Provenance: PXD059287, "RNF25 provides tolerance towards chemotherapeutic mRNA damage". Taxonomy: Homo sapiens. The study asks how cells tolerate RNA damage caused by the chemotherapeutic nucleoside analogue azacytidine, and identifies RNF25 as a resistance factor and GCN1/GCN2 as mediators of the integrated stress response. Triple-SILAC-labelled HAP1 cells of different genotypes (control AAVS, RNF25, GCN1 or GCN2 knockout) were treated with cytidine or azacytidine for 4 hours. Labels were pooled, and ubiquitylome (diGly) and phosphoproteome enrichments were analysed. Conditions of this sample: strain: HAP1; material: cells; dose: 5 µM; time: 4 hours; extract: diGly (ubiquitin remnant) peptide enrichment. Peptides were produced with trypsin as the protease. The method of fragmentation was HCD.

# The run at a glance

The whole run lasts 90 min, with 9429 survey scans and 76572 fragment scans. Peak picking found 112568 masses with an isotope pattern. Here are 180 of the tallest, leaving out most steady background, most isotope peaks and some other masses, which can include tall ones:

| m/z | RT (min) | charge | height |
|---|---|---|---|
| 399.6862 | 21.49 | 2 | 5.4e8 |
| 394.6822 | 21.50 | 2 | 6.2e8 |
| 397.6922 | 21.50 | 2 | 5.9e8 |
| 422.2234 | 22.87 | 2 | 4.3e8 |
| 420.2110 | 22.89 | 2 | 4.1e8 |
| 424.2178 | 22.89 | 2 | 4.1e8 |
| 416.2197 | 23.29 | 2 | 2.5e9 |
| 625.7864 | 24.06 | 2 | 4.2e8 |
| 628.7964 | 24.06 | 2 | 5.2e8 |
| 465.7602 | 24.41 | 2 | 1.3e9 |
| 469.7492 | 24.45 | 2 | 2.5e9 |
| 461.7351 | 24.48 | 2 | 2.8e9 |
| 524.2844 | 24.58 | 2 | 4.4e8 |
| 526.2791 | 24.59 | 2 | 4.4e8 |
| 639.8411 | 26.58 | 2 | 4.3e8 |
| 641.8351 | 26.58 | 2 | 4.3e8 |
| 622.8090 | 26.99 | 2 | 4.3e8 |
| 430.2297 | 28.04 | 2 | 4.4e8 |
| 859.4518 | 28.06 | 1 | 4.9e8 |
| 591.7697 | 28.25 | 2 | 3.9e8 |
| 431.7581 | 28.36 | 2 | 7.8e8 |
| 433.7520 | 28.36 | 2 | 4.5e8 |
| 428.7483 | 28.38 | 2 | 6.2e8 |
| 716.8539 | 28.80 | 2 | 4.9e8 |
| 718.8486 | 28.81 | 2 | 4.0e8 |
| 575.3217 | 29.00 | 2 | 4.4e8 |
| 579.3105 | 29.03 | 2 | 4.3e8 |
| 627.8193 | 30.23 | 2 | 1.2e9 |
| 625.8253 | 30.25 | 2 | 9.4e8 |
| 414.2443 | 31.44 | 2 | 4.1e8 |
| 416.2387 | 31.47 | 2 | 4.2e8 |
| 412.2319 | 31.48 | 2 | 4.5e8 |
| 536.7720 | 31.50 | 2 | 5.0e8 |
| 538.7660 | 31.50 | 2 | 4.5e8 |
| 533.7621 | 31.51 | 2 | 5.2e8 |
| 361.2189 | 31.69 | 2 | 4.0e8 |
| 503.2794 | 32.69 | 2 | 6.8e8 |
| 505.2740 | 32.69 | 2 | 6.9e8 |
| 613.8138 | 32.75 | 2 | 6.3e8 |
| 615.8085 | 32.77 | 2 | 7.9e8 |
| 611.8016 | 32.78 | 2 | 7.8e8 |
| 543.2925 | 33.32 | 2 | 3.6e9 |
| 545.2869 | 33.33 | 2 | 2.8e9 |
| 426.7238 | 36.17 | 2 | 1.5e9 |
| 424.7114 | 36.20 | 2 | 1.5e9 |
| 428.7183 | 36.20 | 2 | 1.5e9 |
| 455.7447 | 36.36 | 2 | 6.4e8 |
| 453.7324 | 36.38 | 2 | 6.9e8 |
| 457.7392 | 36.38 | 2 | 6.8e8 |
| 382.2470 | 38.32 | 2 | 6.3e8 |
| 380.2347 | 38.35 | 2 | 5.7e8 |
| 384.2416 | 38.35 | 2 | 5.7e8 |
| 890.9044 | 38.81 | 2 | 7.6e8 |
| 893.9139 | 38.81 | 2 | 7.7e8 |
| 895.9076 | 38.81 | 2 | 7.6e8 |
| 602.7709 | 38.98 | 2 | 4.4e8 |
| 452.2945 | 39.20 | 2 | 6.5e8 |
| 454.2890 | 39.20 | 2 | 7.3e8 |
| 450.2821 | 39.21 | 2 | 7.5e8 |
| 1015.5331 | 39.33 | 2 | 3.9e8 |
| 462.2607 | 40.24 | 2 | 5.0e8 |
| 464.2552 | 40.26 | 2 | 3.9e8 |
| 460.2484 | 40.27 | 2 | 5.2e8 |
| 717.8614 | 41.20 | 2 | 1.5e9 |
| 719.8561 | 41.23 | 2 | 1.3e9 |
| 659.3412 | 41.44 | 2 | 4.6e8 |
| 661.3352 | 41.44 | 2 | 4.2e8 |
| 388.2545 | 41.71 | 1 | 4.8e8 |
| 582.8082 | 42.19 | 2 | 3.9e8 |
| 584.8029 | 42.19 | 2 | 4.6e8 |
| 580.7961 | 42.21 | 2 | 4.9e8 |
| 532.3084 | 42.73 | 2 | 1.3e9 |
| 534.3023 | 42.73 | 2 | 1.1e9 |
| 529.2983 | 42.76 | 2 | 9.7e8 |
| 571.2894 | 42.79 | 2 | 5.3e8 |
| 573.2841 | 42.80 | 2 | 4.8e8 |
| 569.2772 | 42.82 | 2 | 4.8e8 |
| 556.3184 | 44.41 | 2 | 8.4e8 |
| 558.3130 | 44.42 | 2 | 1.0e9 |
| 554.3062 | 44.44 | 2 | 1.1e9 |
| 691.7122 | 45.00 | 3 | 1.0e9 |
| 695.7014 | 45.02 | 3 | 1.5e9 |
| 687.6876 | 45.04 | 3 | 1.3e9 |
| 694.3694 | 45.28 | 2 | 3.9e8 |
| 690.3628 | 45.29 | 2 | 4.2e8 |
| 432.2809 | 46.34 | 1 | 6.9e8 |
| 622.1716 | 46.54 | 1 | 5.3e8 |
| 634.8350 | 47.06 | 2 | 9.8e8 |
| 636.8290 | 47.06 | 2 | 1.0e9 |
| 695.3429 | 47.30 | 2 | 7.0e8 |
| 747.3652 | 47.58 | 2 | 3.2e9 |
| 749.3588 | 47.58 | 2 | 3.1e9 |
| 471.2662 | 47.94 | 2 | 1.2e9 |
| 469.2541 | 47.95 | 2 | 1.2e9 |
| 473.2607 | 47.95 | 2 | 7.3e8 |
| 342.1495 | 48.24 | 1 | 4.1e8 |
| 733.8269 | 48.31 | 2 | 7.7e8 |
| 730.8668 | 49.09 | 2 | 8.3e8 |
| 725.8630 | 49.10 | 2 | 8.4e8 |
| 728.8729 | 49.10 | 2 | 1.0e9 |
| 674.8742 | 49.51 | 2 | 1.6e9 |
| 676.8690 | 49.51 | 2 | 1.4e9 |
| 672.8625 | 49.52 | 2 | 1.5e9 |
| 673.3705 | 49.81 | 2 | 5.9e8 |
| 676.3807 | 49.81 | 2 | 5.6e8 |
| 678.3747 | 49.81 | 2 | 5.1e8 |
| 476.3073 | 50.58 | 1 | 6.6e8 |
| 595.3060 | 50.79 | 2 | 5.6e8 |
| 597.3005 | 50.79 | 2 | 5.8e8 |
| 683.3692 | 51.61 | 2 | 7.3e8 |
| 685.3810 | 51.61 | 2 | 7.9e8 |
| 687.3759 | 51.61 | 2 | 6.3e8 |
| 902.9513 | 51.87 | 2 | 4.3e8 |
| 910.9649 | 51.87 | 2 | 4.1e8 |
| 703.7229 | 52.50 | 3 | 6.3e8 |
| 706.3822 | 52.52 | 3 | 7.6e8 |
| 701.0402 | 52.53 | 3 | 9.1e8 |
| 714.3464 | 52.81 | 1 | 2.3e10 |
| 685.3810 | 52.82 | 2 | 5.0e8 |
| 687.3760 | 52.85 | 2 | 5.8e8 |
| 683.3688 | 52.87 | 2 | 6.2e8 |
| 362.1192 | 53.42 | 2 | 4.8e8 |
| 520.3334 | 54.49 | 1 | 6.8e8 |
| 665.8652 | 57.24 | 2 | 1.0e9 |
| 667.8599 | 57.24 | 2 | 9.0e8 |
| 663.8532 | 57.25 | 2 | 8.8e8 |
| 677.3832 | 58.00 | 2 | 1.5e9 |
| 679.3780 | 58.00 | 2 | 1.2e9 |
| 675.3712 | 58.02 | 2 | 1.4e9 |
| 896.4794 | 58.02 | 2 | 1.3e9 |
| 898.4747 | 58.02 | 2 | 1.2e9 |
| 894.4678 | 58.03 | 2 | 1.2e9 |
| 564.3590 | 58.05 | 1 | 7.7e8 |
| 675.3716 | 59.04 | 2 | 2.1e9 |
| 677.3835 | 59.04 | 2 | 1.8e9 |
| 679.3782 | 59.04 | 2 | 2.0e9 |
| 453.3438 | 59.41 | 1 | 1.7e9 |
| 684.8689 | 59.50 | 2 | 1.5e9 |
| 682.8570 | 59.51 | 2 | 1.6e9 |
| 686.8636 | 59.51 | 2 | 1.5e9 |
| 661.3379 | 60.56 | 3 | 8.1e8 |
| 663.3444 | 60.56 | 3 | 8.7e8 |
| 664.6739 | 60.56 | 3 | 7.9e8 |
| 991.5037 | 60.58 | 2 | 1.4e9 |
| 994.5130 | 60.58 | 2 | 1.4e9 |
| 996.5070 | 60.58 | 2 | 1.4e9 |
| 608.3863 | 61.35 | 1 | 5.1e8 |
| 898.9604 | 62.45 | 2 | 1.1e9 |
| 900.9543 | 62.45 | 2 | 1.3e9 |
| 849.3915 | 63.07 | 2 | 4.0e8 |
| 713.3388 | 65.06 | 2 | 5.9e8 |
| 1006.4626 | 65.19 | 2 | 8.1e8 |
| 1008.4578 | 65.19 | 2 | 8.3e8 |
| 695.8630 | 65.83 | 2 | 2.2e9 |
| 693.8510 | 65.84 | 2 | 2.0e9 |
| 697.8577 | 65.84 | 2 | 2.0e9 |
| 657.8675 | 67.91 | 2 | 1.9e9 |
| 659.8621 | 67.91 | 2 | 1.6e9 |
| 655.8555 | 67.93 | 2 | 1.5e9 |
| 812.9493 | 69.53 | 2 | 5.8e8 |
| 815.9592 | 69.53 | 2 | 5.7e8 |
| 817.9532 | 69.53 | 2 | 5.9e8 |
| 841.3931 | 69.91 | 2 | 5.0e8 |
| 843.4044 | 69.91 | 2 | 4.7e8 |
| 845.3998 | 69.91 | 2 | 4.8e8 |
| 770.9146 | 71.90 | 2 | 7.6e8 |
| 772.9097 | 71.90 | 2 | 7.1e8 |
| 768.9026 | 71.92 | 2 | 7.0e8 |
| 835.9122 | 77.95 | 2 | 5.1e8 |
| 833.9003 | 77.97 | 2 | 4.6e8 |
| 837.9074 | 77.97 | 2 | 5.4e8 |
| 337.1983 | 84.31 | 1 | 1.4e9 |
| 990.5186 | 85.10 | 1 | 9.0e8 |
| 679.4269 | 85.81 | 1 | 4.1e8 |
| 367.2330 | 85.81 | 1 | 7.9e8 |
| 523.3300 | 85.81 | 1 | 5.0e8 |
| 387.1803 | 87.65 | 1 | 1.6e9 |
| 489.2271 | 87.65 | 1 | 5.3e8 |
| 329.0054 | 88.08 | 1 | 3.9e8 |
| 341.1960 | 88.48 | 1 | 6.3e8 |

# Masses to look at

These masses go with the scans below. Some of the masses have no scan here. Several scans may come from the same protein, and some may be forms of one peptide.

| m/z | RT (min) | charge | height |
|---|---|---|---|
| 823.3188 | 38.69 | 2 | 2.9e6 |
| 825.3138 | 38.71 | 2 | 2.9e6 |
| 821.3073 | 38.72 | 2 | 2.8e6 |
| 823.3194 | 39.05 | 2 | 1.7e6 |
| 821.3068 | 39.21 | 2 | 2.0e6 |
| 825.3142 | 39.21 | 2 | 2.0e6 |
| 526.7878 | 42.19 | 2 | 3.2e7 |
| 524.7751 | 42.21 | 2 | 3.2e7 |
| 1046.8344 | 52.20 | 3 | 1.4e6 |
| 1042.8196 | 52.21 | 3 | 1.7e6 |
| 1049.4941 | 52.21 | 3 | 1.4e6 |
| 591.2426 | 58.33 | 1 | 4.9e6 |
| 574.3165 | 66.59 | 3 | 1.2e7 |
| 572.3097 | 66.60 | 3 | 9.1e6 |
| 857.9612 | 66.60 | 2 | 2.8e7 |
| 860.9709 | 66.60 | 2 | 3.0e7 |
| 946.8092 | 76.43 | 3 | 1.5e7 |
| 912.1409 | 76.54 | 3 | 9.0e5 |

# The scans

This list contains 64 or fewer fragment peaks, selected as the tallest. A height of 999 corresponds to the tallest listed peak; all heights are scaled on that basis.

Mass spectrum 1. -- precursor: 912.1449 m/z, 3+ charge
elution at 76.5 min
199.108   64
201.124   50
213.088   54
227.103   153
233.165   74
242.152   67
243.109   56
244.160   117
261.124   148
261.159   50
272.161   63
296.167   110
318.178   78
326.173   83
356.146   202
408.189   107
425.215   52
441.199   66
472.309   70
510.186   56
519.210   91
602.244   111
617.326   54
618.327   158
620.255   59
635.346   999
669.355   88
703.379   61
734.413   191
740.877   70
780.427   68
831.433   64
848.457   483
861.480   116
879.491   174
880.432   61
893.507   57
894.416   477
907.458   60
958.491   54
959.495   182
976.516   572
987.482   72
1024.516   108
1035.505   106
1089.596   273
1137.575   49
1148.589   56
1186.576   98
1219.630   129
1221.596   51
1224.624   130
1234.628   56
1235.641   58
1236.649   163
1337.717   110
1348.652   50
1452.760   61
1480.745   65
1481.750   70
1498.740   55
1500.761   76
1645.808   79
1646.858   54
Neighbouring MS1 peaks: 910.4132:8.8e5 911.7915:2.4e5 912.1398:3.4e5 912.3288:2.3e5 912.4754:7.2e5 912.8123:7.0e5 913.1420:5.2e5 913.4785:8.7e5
Assignment: EK(+4)PYFPIPEEYTFIQNVPLEDR(+6)
Est. probability: 99%
From: Heterogeneous nuclear ribonucleoprotein U (HNRNPU, Q00839)
Peak labels:
- 635.346: y5
- 976.516: y8
- 848.457: y7
- 1089.596: y9
- 356.146: int PEE
- 734.413: y6
- 959.495: y8-NH3
- 879.491: b7
- 618.327: int PYFPI
- 227.103: int PE
- 261.124: int PY
- 244.160: b2-H2O
- 861.480: b7-H2O
- 296.167: y2
- 1337.717: y11
- 1024.516: y17-H2O 2+
- 408.189: int PYF
- 519.210: int PEEY
- 669.355: b5
- 326.173: b5-H2O 2+
- 1645.808: b13
- 318.178: y5 2+
- 233.165: int FI-CO
- 242.152: int IQ
- 199.108: int PE-CO
- 831.433: y7-NH3
- 620.255: int PEEYT
- 1235.641: b10 M+1
- 1234.628: b10
- 243.109: int QN
- 1498.740: b12
- 261.159: int FI

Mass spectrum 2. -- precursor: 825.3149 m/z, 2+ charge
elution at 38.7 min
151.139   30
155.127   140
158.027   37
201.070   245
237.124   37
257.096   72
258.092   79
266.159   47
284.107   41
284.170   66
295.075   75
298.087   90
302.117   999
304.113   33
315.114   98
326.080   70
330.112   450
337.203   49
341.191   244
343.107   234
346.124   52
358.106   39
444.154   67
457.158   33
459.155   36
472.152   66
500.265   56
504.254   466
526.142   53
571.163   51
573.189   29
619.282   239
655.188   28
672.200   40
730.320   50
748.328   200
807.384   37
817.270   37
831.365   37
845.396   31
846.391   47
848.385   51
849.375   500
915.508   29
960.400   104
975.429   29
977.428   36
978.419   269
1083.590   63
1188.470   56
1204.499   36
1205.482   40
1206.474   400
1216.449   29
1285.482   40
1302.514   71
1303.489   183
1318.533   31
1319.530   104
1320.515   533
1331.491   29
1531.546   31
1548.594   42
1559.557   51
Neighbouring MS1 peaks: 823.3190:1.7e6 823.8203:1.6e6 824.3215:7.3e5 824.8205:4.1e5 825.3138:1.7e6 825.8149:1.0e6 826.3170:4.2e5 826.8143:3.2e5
Assignment: TC[+125.0477]NC[+125.0477]ETEDYGEK[+8.0142]
Est. probability: 90%
From: Heterogeneous nuclear ribonucleoprotein U (HNRNPU, Q00839)
Peak labels:
- 302.117: a2
- 1320.515: y10
- 849.375: y7
- 504.254: y4
- 330.112: b2
- 1206.474: y9
- 978.419: y8
- 341.191: y3
- 619.282: y5
- 343.107: int C[+125.0477]N
- 748.328: y6
- 1303.489: y10-NH3
- 155.127: y1
- 960.400: y8-H2O
- 315.114: int C[+125.0477]N-CO
- 1302.514: y10-H2O
- 444.154: b3
- 284.170: y2
- 472.152: int NC[+125.0477]E
- 1188.470: y9-H2O
- 346.124: int TED
- 571.163: int C[+125.0477]NC[+125.0477]
- 730.320: y6-H2O
- 266.159: y2-H2O
- 358.106: int C[+125.0477]E
- 831.365: y7-H2O
- 459.155: int C[+125.0477]ET
- 1531.546: y11-NH3
- 655.188: b4-NH3

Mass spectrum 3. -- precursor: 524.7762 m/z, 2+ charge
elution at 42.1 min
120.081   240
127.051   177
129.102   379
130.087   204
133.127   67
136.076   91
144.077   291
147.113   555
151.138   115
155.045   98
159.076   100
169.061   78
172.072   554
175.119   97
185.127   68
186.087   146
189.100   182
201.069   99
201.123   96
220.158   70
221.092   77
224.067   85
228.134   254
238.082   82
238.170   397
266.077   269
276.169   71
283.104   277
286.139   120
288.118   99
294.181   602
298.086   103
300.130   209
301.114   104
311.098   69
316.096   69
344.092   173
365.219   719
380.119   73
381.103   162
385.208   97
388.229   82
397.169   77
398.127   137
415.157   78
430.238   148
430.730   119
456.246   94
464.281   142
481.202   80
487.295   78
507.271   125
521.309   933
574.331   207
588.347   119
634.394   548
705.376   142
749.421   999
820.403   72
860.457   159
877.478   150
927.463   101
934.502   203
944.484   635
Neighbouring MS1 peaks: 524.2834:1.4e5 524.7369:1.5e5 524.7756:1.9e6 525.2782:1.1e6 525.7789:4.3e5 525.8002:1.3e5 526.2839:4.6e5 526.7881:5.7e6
Assignment: NGQDLGVAFK
Est. probability: 99%
From: Heterogeneous nuclear ribonucleoprotein U (HNRNPU, Q00839)
Peak labels:
- 749.421: y7
- 521.309: y5
- 365.219: y3
- 294.181: y2
- 147.113: y1
- 172.072: b2
- 634.394: y6
- 129.102: y1-H2O
- 144.077: a2
- 283.104: b3-NH3
- 228.134: int GVA
- 120.081: Imm-F
- 300.130: b3
- 130.087: y1-NH3
- 934.502: y9
- 860.457: y8-NH3
- 877.478: y8
- 430.238: y8-H2O 2+
- 186.087: int GQ
- 398.127: b4-NH3
- 286.139: int DLG
- 430.730: y8-NH3 2+
- 301.114: int GQD
- 155.045: b2-NH3
- 385.208: int DLGV
- 415.157: b4
- 276.169: y2-H2O

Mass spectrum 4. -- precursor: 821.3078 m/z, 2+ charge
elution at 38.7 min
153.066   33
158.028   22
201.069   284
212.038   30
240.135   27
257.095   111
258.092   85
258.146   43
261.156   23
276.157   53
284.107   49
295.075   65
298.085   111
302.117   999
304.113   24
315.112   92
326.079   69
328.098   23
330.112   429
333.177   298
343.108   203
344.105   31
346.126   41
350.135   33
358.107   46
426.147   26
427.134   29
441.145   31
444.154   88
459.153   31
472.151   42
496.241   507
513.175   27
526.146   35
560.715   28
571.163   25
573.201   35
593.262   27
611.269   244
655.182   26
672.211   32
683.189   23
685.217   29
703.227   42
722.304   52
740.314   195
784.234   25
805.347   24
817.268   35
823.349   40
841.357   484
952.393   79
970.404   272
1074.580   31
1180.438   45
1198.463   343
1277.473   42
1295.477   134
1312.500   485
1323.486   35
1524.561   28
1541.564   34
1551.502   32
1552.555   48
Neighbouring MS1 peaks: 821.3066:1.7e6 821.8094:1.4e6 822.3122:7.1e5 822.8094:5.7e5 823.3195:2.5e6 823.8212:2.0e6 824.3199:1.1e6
Against scan 2, the neutral mass is about 8.01 Da lighter. Recurring here: scan 2's b2 and b3. Moved by the same mass: scan 2's y2 to 276.157, y3 to 333.177, y4 to 496.241, y5 to 611.269, y6 to 740.314.
Assignment: TC[+125.0477]NC[+125.0477]ETEDYGEK
Est. probability: 90%
From: Heterogeneous nuclear ribonucleoprotein U (HNRNPU, Q00839)
Peak labels:
- 302.117: a2
- 496.241: y4
- 1312.500: y10
- 841.357: y7
- 330.112: b2
- 1198.463: y9
- 333.177: y3
- 970.404: y8
- 611.269: y5
- 343.108: int C[+125.0477]N
- 740.314: y6
- 1295.477: y10-NH3
- 315.112: int C[+125.0477]N-CO
- 444.154: b3
- 952.393: y8-H2O
- 276.157: y2
- 722.304: y6-H2O
- 358.107: int C[+125.0477]E
- 1180.438: y9-H2O
- 258.146: y2-H2O
- 472.151: int NC[+125.0477]E
- 346.126: int TED
- 823.349: y7-H2O
- 573.201: int NC[+125.0477]ET
- 350.135: int YGE
- 672.211: b4
- 441.145: int C[+125.0477]ET-H2O
- 459.153: int C[+125.0477]ET
- 427.134: b3-NH3
- 593.262: y5-H2O
- 655.182: b4-NH3
- 426.147: b3-H2O
- 571.163: int C[+125.0477]NC[+125.0477]
- 784.234: b5-NH3

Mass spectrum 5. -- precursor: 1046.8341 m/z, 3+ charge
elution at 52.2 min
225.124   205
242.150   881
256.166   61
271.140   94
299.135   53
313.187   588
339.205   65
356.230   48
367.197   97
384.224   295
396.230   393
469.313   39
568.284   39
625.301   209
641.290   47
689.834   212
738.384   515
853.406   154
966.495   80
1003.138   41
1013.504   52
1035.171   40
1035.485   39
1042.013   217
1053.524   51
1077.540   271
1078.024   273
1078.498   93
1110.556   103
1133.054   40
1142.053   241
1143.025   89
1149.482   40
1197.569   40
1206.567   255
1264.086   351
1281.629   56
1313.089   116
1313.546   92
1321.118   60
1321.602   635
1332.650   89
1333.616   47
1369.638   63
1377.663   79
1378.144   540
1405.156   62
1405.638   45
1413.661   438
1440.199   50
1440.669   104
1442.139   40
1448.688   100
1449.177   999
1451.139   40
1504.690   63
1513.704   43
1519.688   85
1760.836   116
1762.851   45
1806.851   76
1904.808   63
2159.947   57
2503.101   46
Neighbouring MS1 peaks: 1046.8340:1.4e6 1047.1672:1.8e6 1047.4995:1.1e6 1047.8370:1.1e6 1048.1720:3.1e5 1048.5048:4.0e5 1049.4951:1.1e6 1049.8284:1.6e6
Assignment: LQAALDDEEAGGR(+6)PAMEPGNGSLDLGGDSAGR(+6)
Est. probability: 99%
From: Heterogeneous nuclear ribonucleoprotein U (HNRNPU, Q00839)
Peak labels:
- 1449.177: y30 2+
- 242.150: b2
- 1321.602: y27 2+
- 313.187: b3
- 1378.144: y28 2+
- 738.384: y8
- 1413.661: y29 2+
- 396.230: y4
- 1264.086: y26 2+
- 384.224: b4
- 1077.540: y23 2+
- 1206.567: y25 2+
- 1142.053: y24 2+
- 1042.013: y22 2+
- 689.834: y15 2+
- 625.301: y7
- 225.124: b2-NH3
- 853.406: y9
- 1760.836: b17
- 1313.089: y27-NH3 2+
- 1440.669: y30-NH3 2+
- 1110.556: y12
- 367.197: b4-NH3
- 271.140: int QAA
- 1078.498: b22-NH3 2+
- 1332.650: b13
- 966.495: y10
- 1806.851: y19
- 1369.638: y28-NH3 2+
- 1504.690: y31-NH3 2+
- 1405.156: y29-NH3 2+
- 256.166: int AAL
- 1281.629: y14
- 1013.504: y21 2+
- 1053.524: y11
- 356.230: a4
- 1133.054: y24-H2O 2+
- 1197.569: y25-H2O 2+
- 1442.139: b30-H2O 2+
- 568.284: y6

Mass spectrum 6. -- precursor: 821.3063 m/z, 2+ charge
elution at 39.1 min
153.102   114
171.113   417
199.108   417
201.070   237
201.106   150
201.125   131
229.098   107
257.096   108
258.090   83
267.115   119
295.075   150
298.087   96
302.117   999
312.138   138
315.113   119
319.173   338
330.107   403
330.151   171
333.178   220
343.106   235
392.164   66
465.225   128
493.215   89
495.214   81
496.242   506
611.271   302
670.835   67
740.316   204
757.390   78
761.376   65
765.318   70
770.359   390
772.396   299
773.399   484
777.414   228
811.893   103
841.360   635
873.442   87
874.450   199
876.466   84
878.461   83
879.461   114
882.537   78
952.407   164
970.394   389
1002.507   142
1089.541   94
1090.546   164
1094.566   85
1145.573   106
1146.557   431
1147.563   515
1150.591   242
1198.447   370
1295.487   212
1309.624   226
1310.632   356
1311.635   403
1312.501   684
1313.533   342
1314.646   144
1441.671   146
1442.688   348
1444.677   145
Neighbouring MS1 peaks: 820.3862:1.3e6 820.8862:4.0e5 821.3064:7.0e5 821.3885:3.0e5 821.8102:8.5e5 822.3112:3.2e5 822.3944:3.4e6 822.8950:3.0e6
The same precursor as scan 4 and at about the same time. The peaks in common include scan 4's y3, y4, y5, y6, y7, y8, y9 and y10.
Assignment: TC[+125.0477]NC[+125.0477]ETEDYGEK
Est. probability: 90%
From: Heterogeneous nuclear ribonucleoprotein U (HNRNPU, Q00839)
Peak labels:
- 302.117: a2
- 1312.501: y10
- 841.360: y7
- 496.242: y4
- 330.107: b2
- 970.394: y8
- 1198.447: y9
- 611.271: y5
- 333.178: y3
- 1295.487: y10-NH3
- 740.316: y6
- 952.407: y8-H2O

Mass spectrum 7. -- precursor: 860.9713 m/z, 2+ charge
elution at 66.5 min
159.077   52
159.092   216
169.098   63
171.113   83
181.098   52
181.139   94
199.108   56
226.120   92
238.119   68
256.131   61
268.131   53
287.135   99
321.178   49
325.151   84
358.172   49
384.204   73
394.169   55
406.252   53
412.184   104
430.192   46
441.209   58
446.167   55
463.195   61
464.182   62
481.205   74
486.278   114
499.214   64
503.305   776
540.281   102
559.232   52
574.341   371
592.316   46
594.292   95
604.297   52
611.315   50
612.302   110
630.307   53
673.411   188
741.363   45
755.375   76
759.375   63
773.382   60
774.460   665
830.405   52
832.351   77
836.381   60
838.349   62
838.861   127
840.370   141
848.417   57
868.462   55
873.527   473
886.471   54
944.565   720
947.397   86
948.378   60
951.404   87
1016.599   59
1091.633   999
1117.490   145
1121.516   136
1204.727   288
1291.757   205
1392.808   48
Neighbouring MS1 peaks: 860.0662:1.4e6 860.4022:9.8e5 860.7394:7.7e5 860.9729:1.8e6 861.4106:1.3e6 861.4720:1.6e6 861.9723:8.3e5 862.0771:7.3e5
Assignment: SSGPTSLFAVTVAPPGAR(+6)
Est. probability: 99%
From: Heterogeneous nuclear ribonucleoprotein U (HNRNPU, Q00839)
Peak labels:
- 1091.633: y11
- 503.305: y5
- 944.565: y10
- 774.460: y8
- 873.527: y9
- 574.341: y6
- 1204.727: y12
- 1291.757: y13
- 673.411: y7
- 486.278: y5-NH3
- 612.302: b7-H2O
- 412.184: b5-H2O
- 181.139: y1
- 226.120: int PGA
- 171.113: int AV
- 238.119: int GPT-H2O
- 499.214: b6-H2O
- 169.098: int AP
- 759.375: b8-H2O
- 256.131: int GPT
- 848.417: b9
- 199.108: int PT
- 630.307: b7
- 406.252: y4
- 181.098: int PT-H2O
- 830.405: b9-H2O
- 1392.808: y14
- 430.192: b5

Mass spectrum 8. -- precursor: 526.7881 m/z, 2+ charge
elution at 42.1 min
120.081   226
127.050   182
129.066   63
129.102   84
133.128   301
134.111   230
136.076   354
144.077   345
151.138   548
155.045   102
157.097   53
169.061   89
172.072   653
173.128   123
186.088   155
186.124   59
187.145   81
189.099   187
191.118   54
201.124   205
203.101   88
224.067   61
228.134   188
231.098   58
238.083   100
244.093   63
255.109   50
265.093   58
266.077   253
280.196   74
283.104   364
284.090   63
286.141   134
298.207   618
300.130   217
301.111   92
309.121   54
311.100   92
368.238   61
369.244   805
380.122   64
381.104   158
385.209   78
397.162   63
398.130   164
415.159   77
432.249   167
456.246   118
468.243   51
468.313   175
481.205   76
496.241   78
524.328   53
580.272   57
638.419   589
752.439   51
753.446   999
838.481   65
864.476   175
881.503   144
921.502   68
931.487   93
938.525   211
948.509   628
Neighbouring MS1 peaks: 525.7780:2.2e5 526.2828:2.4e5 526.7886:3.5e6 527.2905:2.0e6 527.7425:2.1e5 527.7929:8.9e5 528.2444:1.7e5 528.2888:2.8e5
Against scan 3, the neutral mass is about 4.02 Da heavier. The peaks in common include that scan's b2, b3 and b4. Moved by the same mass: that scan's y1 to 151.138, y2 to 298.207, y3 to 369.244, y6 to 638.419, y7 to 753.446.
Assignment: NGQDLGVAFK(+4)
Est. probability: 99%
From: Heterogeneous nuclear ribonucleoprotein U (HNRNPU, Q00839)
Peak labels:
- 753.446: y7
- 369.244: y3
- 172.072: b2
- 298.207: y2
- 638.419: y6
- 151.138: y1
- 283.104: b3-NH3
- 144.077: a2
- 133.128: y1-H2O
- 134.111: y1-NH3
- 120.081: Imm-F
- 300.130: b3
- 938.525: y9
- 228.134: int GVA
- 468.313: y4
- 864.476: y8-NH3
- 432.249: y8-H2O 2+
- 398.130: b4-NH3
- 186.088: int GQ
- 881.503: y8
- 286.141: int DLG
- 155.045: b2-NH3
- 129.102: int GV-CO
- 385.209: int DLGV
- 415.159: b4
- 280.196: y2-H2O
- 921.502: y9-NH3
- 244.093: int QD
- 157.097: int GV

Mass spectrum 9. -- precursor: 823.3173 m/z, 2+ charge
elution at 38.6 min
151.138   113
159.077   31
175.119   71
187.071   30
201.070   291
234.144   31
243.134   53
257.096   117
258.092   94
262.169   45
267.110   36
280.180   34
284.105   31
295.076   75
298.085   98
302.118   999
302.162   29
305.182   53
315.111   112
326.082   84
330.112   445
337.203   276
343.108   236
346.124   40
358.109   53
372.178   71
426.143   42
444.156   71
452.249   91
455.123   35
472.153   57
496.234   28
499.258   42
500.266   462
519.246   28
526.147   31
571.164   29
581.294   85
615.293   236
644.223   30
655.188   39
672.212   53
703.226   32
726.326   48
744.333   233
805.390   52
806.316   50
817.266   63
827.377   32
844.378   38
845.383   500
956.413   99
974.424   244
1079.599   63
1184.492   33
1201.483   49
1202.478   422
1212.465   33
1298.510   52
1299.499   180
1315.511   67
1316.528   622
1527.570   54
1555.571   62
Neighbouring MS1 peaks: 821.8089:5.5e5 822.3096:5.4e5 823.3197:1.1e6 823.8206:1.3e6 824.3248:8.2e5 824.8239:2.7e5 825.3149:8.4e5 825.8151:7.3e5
Compared with scan 4, this peptide measures about 4.02 Da heavier. Recurring here: scan 4's b2, b3 and b4. Moved by the same mass: that scan's y2 to 280.180, y3 to 337.203, y4 to 500.266, y5 to 615.293, y6 to 744.333.
Assignment: TC[+125.0477]NC[+125.0477]ETEDYGEK[+4.0251]
Est. probability: 90%
From: Heterogeneous nuclear ribonucleoprotein U (HNRNPU, Q00839)
Peak labels:
- 302.118: a2
- 1316.528: y10
- 845.383: y7
- 500.266: y4
- 330.112: b2
- 1202.478: y9
- 337.203: y3
- 974.424: y8
- 615.293: y5
- 343.108: int C[+125.0477]N
- 744.333: y6
- 1299.499: y10-NH3
- 151.138: y1
- 315.111: int C[+125.0477]N-CO
- 956.413: y8-H2O
- 444.156: b3
- 472.153: int NC[+125.0477]E
- 1527.570: y11-NH3
- 672.212: b4
- 358.109: int C[+125.0477]E
- 1298.510: y10-H2O
- 726.326: y6-H2O
- 262.169: y2-H2O
- 426.143: b3-H2O
- 346.124: int TED
- 655.188: b4-NH3
- 280.180: y2
- 827.377: y7-H2O
- 159.077: int GE-CO
- 187.071: int GE
- 571.164: int C[+125.0477]NC[+125.0477]

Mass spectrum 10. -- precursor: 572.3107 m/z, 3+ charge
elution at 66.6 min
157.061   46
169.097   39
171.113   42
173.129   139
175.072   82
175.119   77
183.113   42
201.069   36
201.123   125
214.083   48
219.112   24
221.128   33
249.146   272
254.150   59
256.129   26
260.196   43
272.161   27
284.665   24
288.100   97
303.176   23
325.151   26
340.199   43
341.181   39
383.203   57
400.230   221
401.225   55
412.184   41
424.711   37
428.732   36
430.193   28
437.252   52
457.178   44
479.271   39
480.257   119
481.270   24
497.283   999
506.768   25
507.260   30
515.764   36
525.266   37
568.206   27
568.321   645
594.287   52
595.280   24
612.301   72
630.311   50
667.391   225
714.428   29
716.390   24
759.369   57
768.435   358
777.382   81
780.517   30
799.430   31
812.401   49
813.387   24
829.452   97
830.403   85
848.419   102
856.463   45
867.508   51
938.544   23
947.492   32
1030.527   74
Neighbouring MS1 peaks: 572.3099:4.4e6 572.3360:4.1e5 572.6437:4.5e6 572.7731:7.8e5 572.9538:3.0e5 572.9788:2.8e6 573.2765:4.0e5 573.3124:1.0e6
Compared with scan 7, the neutral mass is about 6.02 Da lighter. The peaks in common include that scan's b5, b7 and b9. Shifted by that mass: scan 7's y1 to 175.119, y4 to 400.230, y5 to 497.283, y6 to 568.321, y7 to 667.391.
Assignment: SSGPTSLFAVTVAPPGAR
Est. probability: 99%
From: Heterogeneous nuclear ribonucleoprotein U (HNRNPU, Q00839)
Peak labels:
- 497.283: y5
- 568.321: y6
- 768.435: y8
- 249.146: y5 2+
- 667.391: y7
- 400.230: y4
- 173.129: int SL-CO
- 201.123: int SL
- 480.257: y5-NH3
- 848.419: b9
- 830.403: b9-H2O
- 175.072: b2
- 777.382: b8
- 175.119: y1
- 1030.527: b11-H2O
- 612.301: b7-H2O
- 254.150: int AVT-H2O
- 759.369: b8-H2O
- 383.203: y4-NH3
- 867.508: y9
- 630.311: b7
- 214.083: b3-H2O
- 157.061: b2-H2O
- 183.113: int SL-H2O
- 171.113: int AV
- 412.184: b5-H2O
- 169.097: int AP
- 947.492: b10
- 430.193: b5
- 272.161: int AVT
- 256.129: int GPT
- 284.665: y6 2+
- 219.112: int FA
- 303.176: y3
- 938.544: y10

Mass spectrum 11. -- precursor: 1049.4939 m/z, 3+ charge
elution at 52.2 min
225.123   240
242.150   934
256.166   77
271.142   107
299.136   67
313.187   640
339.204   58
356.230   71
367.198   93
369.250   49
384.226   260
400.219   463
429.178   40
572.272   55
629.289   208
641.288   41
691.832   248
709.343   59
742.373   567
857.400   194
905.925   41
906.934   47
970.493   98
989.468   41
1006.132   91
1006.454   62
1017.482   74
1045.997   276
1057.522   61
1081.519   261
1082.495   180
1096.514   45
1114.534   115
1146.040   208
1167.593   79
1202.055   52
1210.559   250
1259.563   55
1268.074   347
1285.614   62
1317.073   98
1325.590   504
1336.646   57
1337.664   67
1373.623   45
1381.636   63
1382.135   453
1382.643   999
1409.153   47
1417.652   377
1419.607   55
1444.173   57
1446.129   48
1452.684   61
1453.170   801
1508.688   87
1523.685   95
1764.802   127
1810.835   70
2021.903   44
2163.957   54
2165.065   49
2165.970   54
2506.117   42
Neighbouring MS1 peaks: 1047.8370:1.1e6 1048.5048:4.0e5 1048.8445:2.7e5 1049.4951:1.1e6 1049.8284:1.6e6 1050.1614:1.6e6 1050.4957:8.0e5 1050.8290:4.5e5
Against scan 5, this peptide measures about 7.98 Da heavier. Recurring here: scan 5's b2, b3 and b4. Shifted by that mass, divided by the ion's charge: that scan's y21 2+ to 1017.482, y22 2+ to 1045.997, y23 2+ to 1081.519, y24 2+ to 1146.040, y25 2+ to 1210.559.
Assignment: LQAALDDEEAGGR(+10)PAMEPGNGSLDLGGDSAGR(+10)
Est. probability: 99%
From: Heterogeneous nuclear ribonucleoprotein U (HNRNPU, Q00839)
Peak labels:
- 1382.643: y15
- 242.150: b2
- 1453.170: b30 2+
- 313.187: b3
- 742.373: y8
- 1325.590: y27 2+
- 400.219: y4
- 1382.135: y28 2+
- 1417.652: b29 2+
- 1268.074: y26 2+
- 1045.997: y22 2+
- 1081.519: y23 2+
- 384.226: b4
- 1210.559: y25 2+
- 691.832: y15 2+
- 225.123: b2-NH3
- 629.289: y7
- 1146.040: y24 2+
- 857.400: y9
- 1764.802: b17
- 1114.534: y12
- 271.142: int QAA
- 970.493: y10
- 1317.073: y27-NH3 2+
- 367.198: b4-NH3
- 1508.688: y31-NH3 2+
- 256.166: int AAL
- 1017.482: y21 2+
- 356.230: a4
- 1810.835: y19
- 1285.614: y14
- 1057.522: y11
- 1444.173: b30-H2O 2+
- 1336.646: b13
- 572.272: y6
- 1259.563: y26-NH3 2+
- 1202.055: y25-NH3 2+
- 1409.153: b29-NH3 2+
- 1373.623: y28-NH3 2+
- 1096.514: y12-H2O
- 905.925: y19 2+

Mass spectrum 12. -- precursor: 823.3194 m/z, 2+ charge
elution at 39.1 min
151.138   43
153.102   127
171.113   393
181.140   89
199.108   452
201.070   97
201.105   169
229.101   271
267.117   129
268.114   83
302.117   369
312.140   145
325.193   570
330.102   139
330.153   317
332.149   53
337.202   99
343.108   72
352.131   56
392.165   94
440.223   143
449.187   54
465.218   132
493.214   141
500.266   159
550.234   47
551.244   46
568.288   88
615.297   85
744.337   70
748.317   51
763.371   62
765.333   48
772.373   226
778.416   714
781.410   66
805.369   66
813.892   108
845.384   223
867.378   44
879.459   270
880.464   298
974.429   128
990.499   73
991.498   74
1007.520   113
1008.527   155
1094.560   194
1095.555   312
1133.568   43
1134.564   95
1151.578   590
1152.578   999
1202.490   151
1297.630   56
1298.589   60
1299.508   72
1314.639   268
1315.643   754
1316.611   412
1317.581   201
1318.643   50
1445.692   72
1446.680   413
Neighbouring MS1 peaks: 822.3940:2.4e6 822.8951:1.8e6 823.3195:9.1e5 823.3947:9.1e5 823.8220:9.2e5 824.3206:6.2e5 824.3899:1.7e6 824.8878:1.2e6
Same precursor as scan 9 and at about the same time. Shared peaks include scan 9's y1, y3, y4, y5, y6, y7, y8 and y9.
Assignment: TC[+125.0477]NC[+125.0477]ETEDYGEK[+4.0251]
Est. probability: 90%
From: Heterogeneous nuclear ribonucleoprotein U (HNRNPU, Q00839)
Peak labels:
- 302.117: a2
- 845.384: y7
- 500.266: y4
- 1202.490: y9
- 974.429: y8
- 337.202: y3
- 615.297: y5
- 1299.508: y10-NH3
- 744.337: y6
- 151.138: y1

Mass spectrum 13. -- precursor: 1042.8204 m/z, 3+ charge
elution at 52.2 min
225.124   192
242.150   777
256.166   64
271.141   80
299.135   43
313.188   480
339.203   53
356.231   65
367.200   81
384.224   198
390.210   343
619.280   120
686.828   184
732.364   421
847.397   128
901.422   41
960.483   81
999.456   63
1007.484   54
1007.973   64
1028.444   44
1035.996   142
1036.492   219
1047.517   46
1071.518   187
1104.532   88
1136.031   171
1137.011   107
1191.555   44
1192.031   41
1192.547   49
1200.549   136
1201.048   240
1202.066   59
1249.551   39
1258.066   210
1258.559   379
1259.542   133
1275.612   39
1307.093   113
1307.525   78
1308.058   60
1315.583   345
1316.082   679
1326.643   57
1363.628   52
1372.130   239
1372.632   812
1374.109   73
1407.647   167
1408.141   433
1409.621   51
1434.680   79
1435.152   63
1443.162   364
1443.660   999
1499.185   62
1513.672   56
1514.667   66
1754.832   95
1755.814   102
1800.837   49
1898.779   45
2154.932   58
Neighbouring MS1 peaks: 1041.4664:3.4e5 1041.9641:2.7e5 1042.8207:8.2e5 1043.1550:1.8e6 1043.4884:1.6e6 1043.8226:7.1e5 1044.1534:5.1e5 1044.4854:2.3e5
Against scan 5, this peptide measures about 12.04 Da lighter. Shared peaks include that scan's b2, b3 and b4. Moved by the same mass, divided by the ion's charge: scan 5's y21 2+ to 1007.484, y22 2+ to 1035.996, y23 2+ to 1071.518, y24 2+ to 1136.031, y25 2+ to 1200.549.
Assignment: LQAALDDEEAGGRPAMEPGNGSLDLGGDSAGR
Est. probability: 99%
From: Heterogeneous nuclear ribonucleoprotein U (HNRNPU, Q00839)
Peak labels:
- 1443.660: y30 2+ M+1
- 1372.632: y15
- 242.150: b2
- 1316.082: y27 2+ M+1
- 313.188: b3
- 1408.141: y29 2+ M+1
- 732.364: y8
- 1258.559: y14-NH3
- 1443.162: y30 2+
- 1315.583: y27 2+
- 390.210: y4
- 1201.048: y25 2+ M+1
- 1372.130: y28 2+
- 1036.492: y22 2+ M+1
- 1258.066: y26 2+
- 384.224: b4
- 225.124: b2-NH3
- 1071.518: y23 2+
- 686.828: y15 2+
- 1136.031: y24 2+
- 1407.647: y29 2+
- 1035.996: y22 2+
- 1200.549: y25 2+
- 847.397: y9
- 619.280: y7
- 1307.093: y27-NH3 2+
- 1754.832: b17
- 1104.532: y12
- 367.200: b4-NH3
- 960.483: y10
- 271.141: int QAA
- 356.231: a4
- 256.166: int AAL
- 1326.643: b13
- 1007.484: y21 2+
- 1363.628: y28-NH3 2+
- 1800.837: y19
- 1047.517: y11
- 1191.555: y25-H2O 2+
- 1192.031: y25-NH3 2+
- 1275.612: y14
- 1249.551: y26-NH3 2+

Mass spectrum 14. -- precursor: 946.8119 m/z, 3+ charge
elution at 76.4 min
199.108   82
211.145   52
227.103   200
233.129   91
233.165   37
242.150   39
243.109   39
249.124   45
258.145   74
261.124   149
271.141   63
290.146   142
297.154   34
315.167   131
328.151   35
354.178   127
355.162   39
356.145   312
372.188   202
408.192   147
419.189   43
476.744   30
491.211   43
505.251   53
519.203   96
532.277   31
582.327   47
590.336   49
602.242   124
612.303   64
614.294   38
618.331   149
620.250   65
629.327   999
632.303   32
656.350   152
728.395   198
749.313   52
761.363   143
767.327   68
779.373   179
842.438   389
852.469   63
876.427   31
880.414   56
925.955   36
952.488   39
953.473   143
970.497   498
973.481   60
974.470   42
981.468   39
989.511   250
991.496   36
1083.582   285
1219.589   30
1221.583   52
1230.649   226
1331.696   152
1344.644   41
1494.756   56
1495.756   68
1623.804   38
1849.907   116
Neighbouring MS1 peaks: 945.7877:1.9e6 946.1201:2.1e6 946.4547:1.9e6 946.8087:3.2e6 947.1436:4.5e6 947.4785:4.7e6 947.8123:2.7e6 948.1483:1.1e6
Assignment: EK(gg)PYFPIPEEYTFIQNVPLEDR
Est. probability: 99%
From: Heterogeneous nuclear ribonucleoprotein U (HNRNPU, Q00839)
Peak labels:
- 629.327: y5
- 970.497: y8
- 842.438: y7
- 356.145: int PEE
- 1083.582: y9
- 989.511: b7
- 1230.649: y10
- 372.188: b2
- 227.103: int PE
- 728.395: y6
- 779.373: b5
- 1331.696: y11
- 261.124: int PY
- 618.331: int PYFPI
- 408.192: int PYF
- 761.363: b5-H2O
- 953.473: y8-NH3
- 290.146: y2
- 315.167: y5 2+
- 354.178: b2-H2O
- 1849.907: y15
- 233.129: int PY-CO
- 199.108: int PE-CO
- 1495.756: y12 M+1
- 767.327: int PEEYTF
- 612.303: y5-NH3
- 973.481: y16-NH3 2+
- 1494.756: y12
- 211.145: int PI
- 249.124: int TF
- 419.189: y3
- 1344.644: b10
- 355.162: b2-NH3
- 952.488: y8-H2O
- 242.150: int IQ
- 243.109: int QN
- 614.294: b4-H2O
- 1623.804: y13
- 925.955: b14-H2O 2+
- 632.303: b4
- 876.427: b6
- 532.277: y4
- 476.744: y8-H2O 2+

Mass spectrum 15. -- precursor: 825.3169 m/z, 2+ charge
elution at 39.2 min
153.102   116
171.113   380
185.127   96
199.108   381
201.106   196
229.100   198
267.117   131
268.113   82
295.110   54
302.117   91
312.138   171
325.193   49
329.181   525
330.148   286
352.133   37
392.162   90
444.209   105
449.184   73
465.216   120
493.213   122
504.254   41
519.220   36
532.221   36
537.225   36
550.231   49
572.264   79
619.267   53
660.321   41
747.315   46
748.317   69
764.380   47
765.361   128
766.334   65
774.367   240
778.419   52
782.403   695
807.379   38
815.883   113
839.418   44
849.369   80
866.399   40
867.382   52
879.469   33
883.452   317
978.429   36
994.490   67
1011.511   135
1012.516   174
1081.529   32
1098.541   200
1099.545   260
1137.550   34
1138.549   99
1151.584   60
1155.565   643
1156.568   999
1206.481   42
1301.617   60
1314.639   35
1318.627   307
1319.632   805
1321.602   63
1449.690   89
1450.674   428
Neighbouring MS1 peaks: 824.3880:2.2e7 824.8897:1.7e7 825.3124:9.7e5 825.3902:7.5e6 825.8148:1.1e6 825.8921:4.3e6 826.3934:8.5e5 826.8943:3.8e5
Assignment: TC[+125.0477]NC[+125.0477]ETEDYGEK[+8.0142]
Est. probability: 40%
Alternative assignments: another sequence or form, probability 60%
From: Heterogeneous nuclear ribonucleoprotein U (HNRNPU, Q00839), if the peptide is right
Peak labels:
- 302.117: a2
- 849.369: y7
- 748.317: y6
- 1206.481: y9
- 504.254: y4
- 978.429: y8

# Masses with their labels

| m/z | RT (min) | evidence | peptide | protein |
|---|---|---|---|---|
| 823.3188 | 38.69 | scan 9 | TC[+125.0477]NC[+125.0477]ETEDYGEK[+4.0251] | HNRNPU |
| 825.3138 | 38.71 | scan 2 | TC[+125.0477]NC[+125.0477]ETEDYGEK[+8.0142] | HNRNPU |
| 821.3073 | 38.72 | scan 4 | TC[+125.0477]NC[+125.0477]ETEDYGEK | HNRNPU |
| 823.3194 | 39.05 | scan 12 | TC[+125.0477]NC[+125.0477]ETEDYGEK[+4.0251] | HNRNPU |
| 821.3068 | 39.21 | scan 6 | TC[+125.0477]NC[+125.0477]ETEDYGEK | HNRNPU |
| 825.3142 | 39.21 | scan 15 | TC[+125.0477]NC[+125.0477]ETEDYGEK[+8.0142] (only a guess) | HNRNPU, if the peptide is right |
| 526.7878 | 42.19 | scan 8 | NGQDLGVAFK(+4) | HNRNPU |
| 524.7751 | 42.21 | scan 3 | NGQDLGVAFK | HNRNPU |
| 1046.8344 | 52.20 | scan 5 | LQAALDDEEAGGR(+6)PAMEPGNGSLDLGGDSAGR(+6) | HNRNPU |
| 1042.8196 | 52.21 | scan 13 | LQAALDDEEAGGRPAMEPGNGSLDLGGDSAGR | HNRNPU |
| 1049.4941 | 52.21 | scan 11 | LQAALDDEEAGGR(+10)PAMEPGNGSLDLGGDSAGR(+10) | HNRNPU |
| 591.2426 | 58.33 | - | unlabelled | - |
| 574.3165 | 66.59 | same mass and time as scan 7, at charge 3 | SSGPTSLFAVTVAPPGAR(+6) | HNRNPU |
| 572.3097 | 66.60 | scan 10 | SSGPTSLFAVTVAPPGAR | HNRNPU |
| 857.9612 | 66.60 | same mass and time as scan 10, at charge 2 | SSGPTSLFAVTVAPPGAR | HNRNPU |
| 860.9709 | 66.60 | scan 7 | SSGPTSLFAVTVAPPGAR(+6) | HNRNPU |
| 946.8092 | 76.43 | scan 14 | EK(gg)PYFPIPEEYTFIQNVPLEDR | HNRNPU |
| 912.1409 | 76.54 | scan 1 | EK(+4)PYFPIPEEYTFIQNVPLEDR(+6) | HNRNPU |

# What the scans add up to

- Scans 1, 2, 3, 4, 5, 6, 7, 8, 9, 10, 11, 12, 13 and 14: 5 peptides of Heterogeneous nuclear ribonucleoprotein U (HNRNPU, Q00839). These scans cover residues 38-69, 187-204, 388-399, 424-433 and 463-484 of its 825 residues. Scan 15 may belong here too.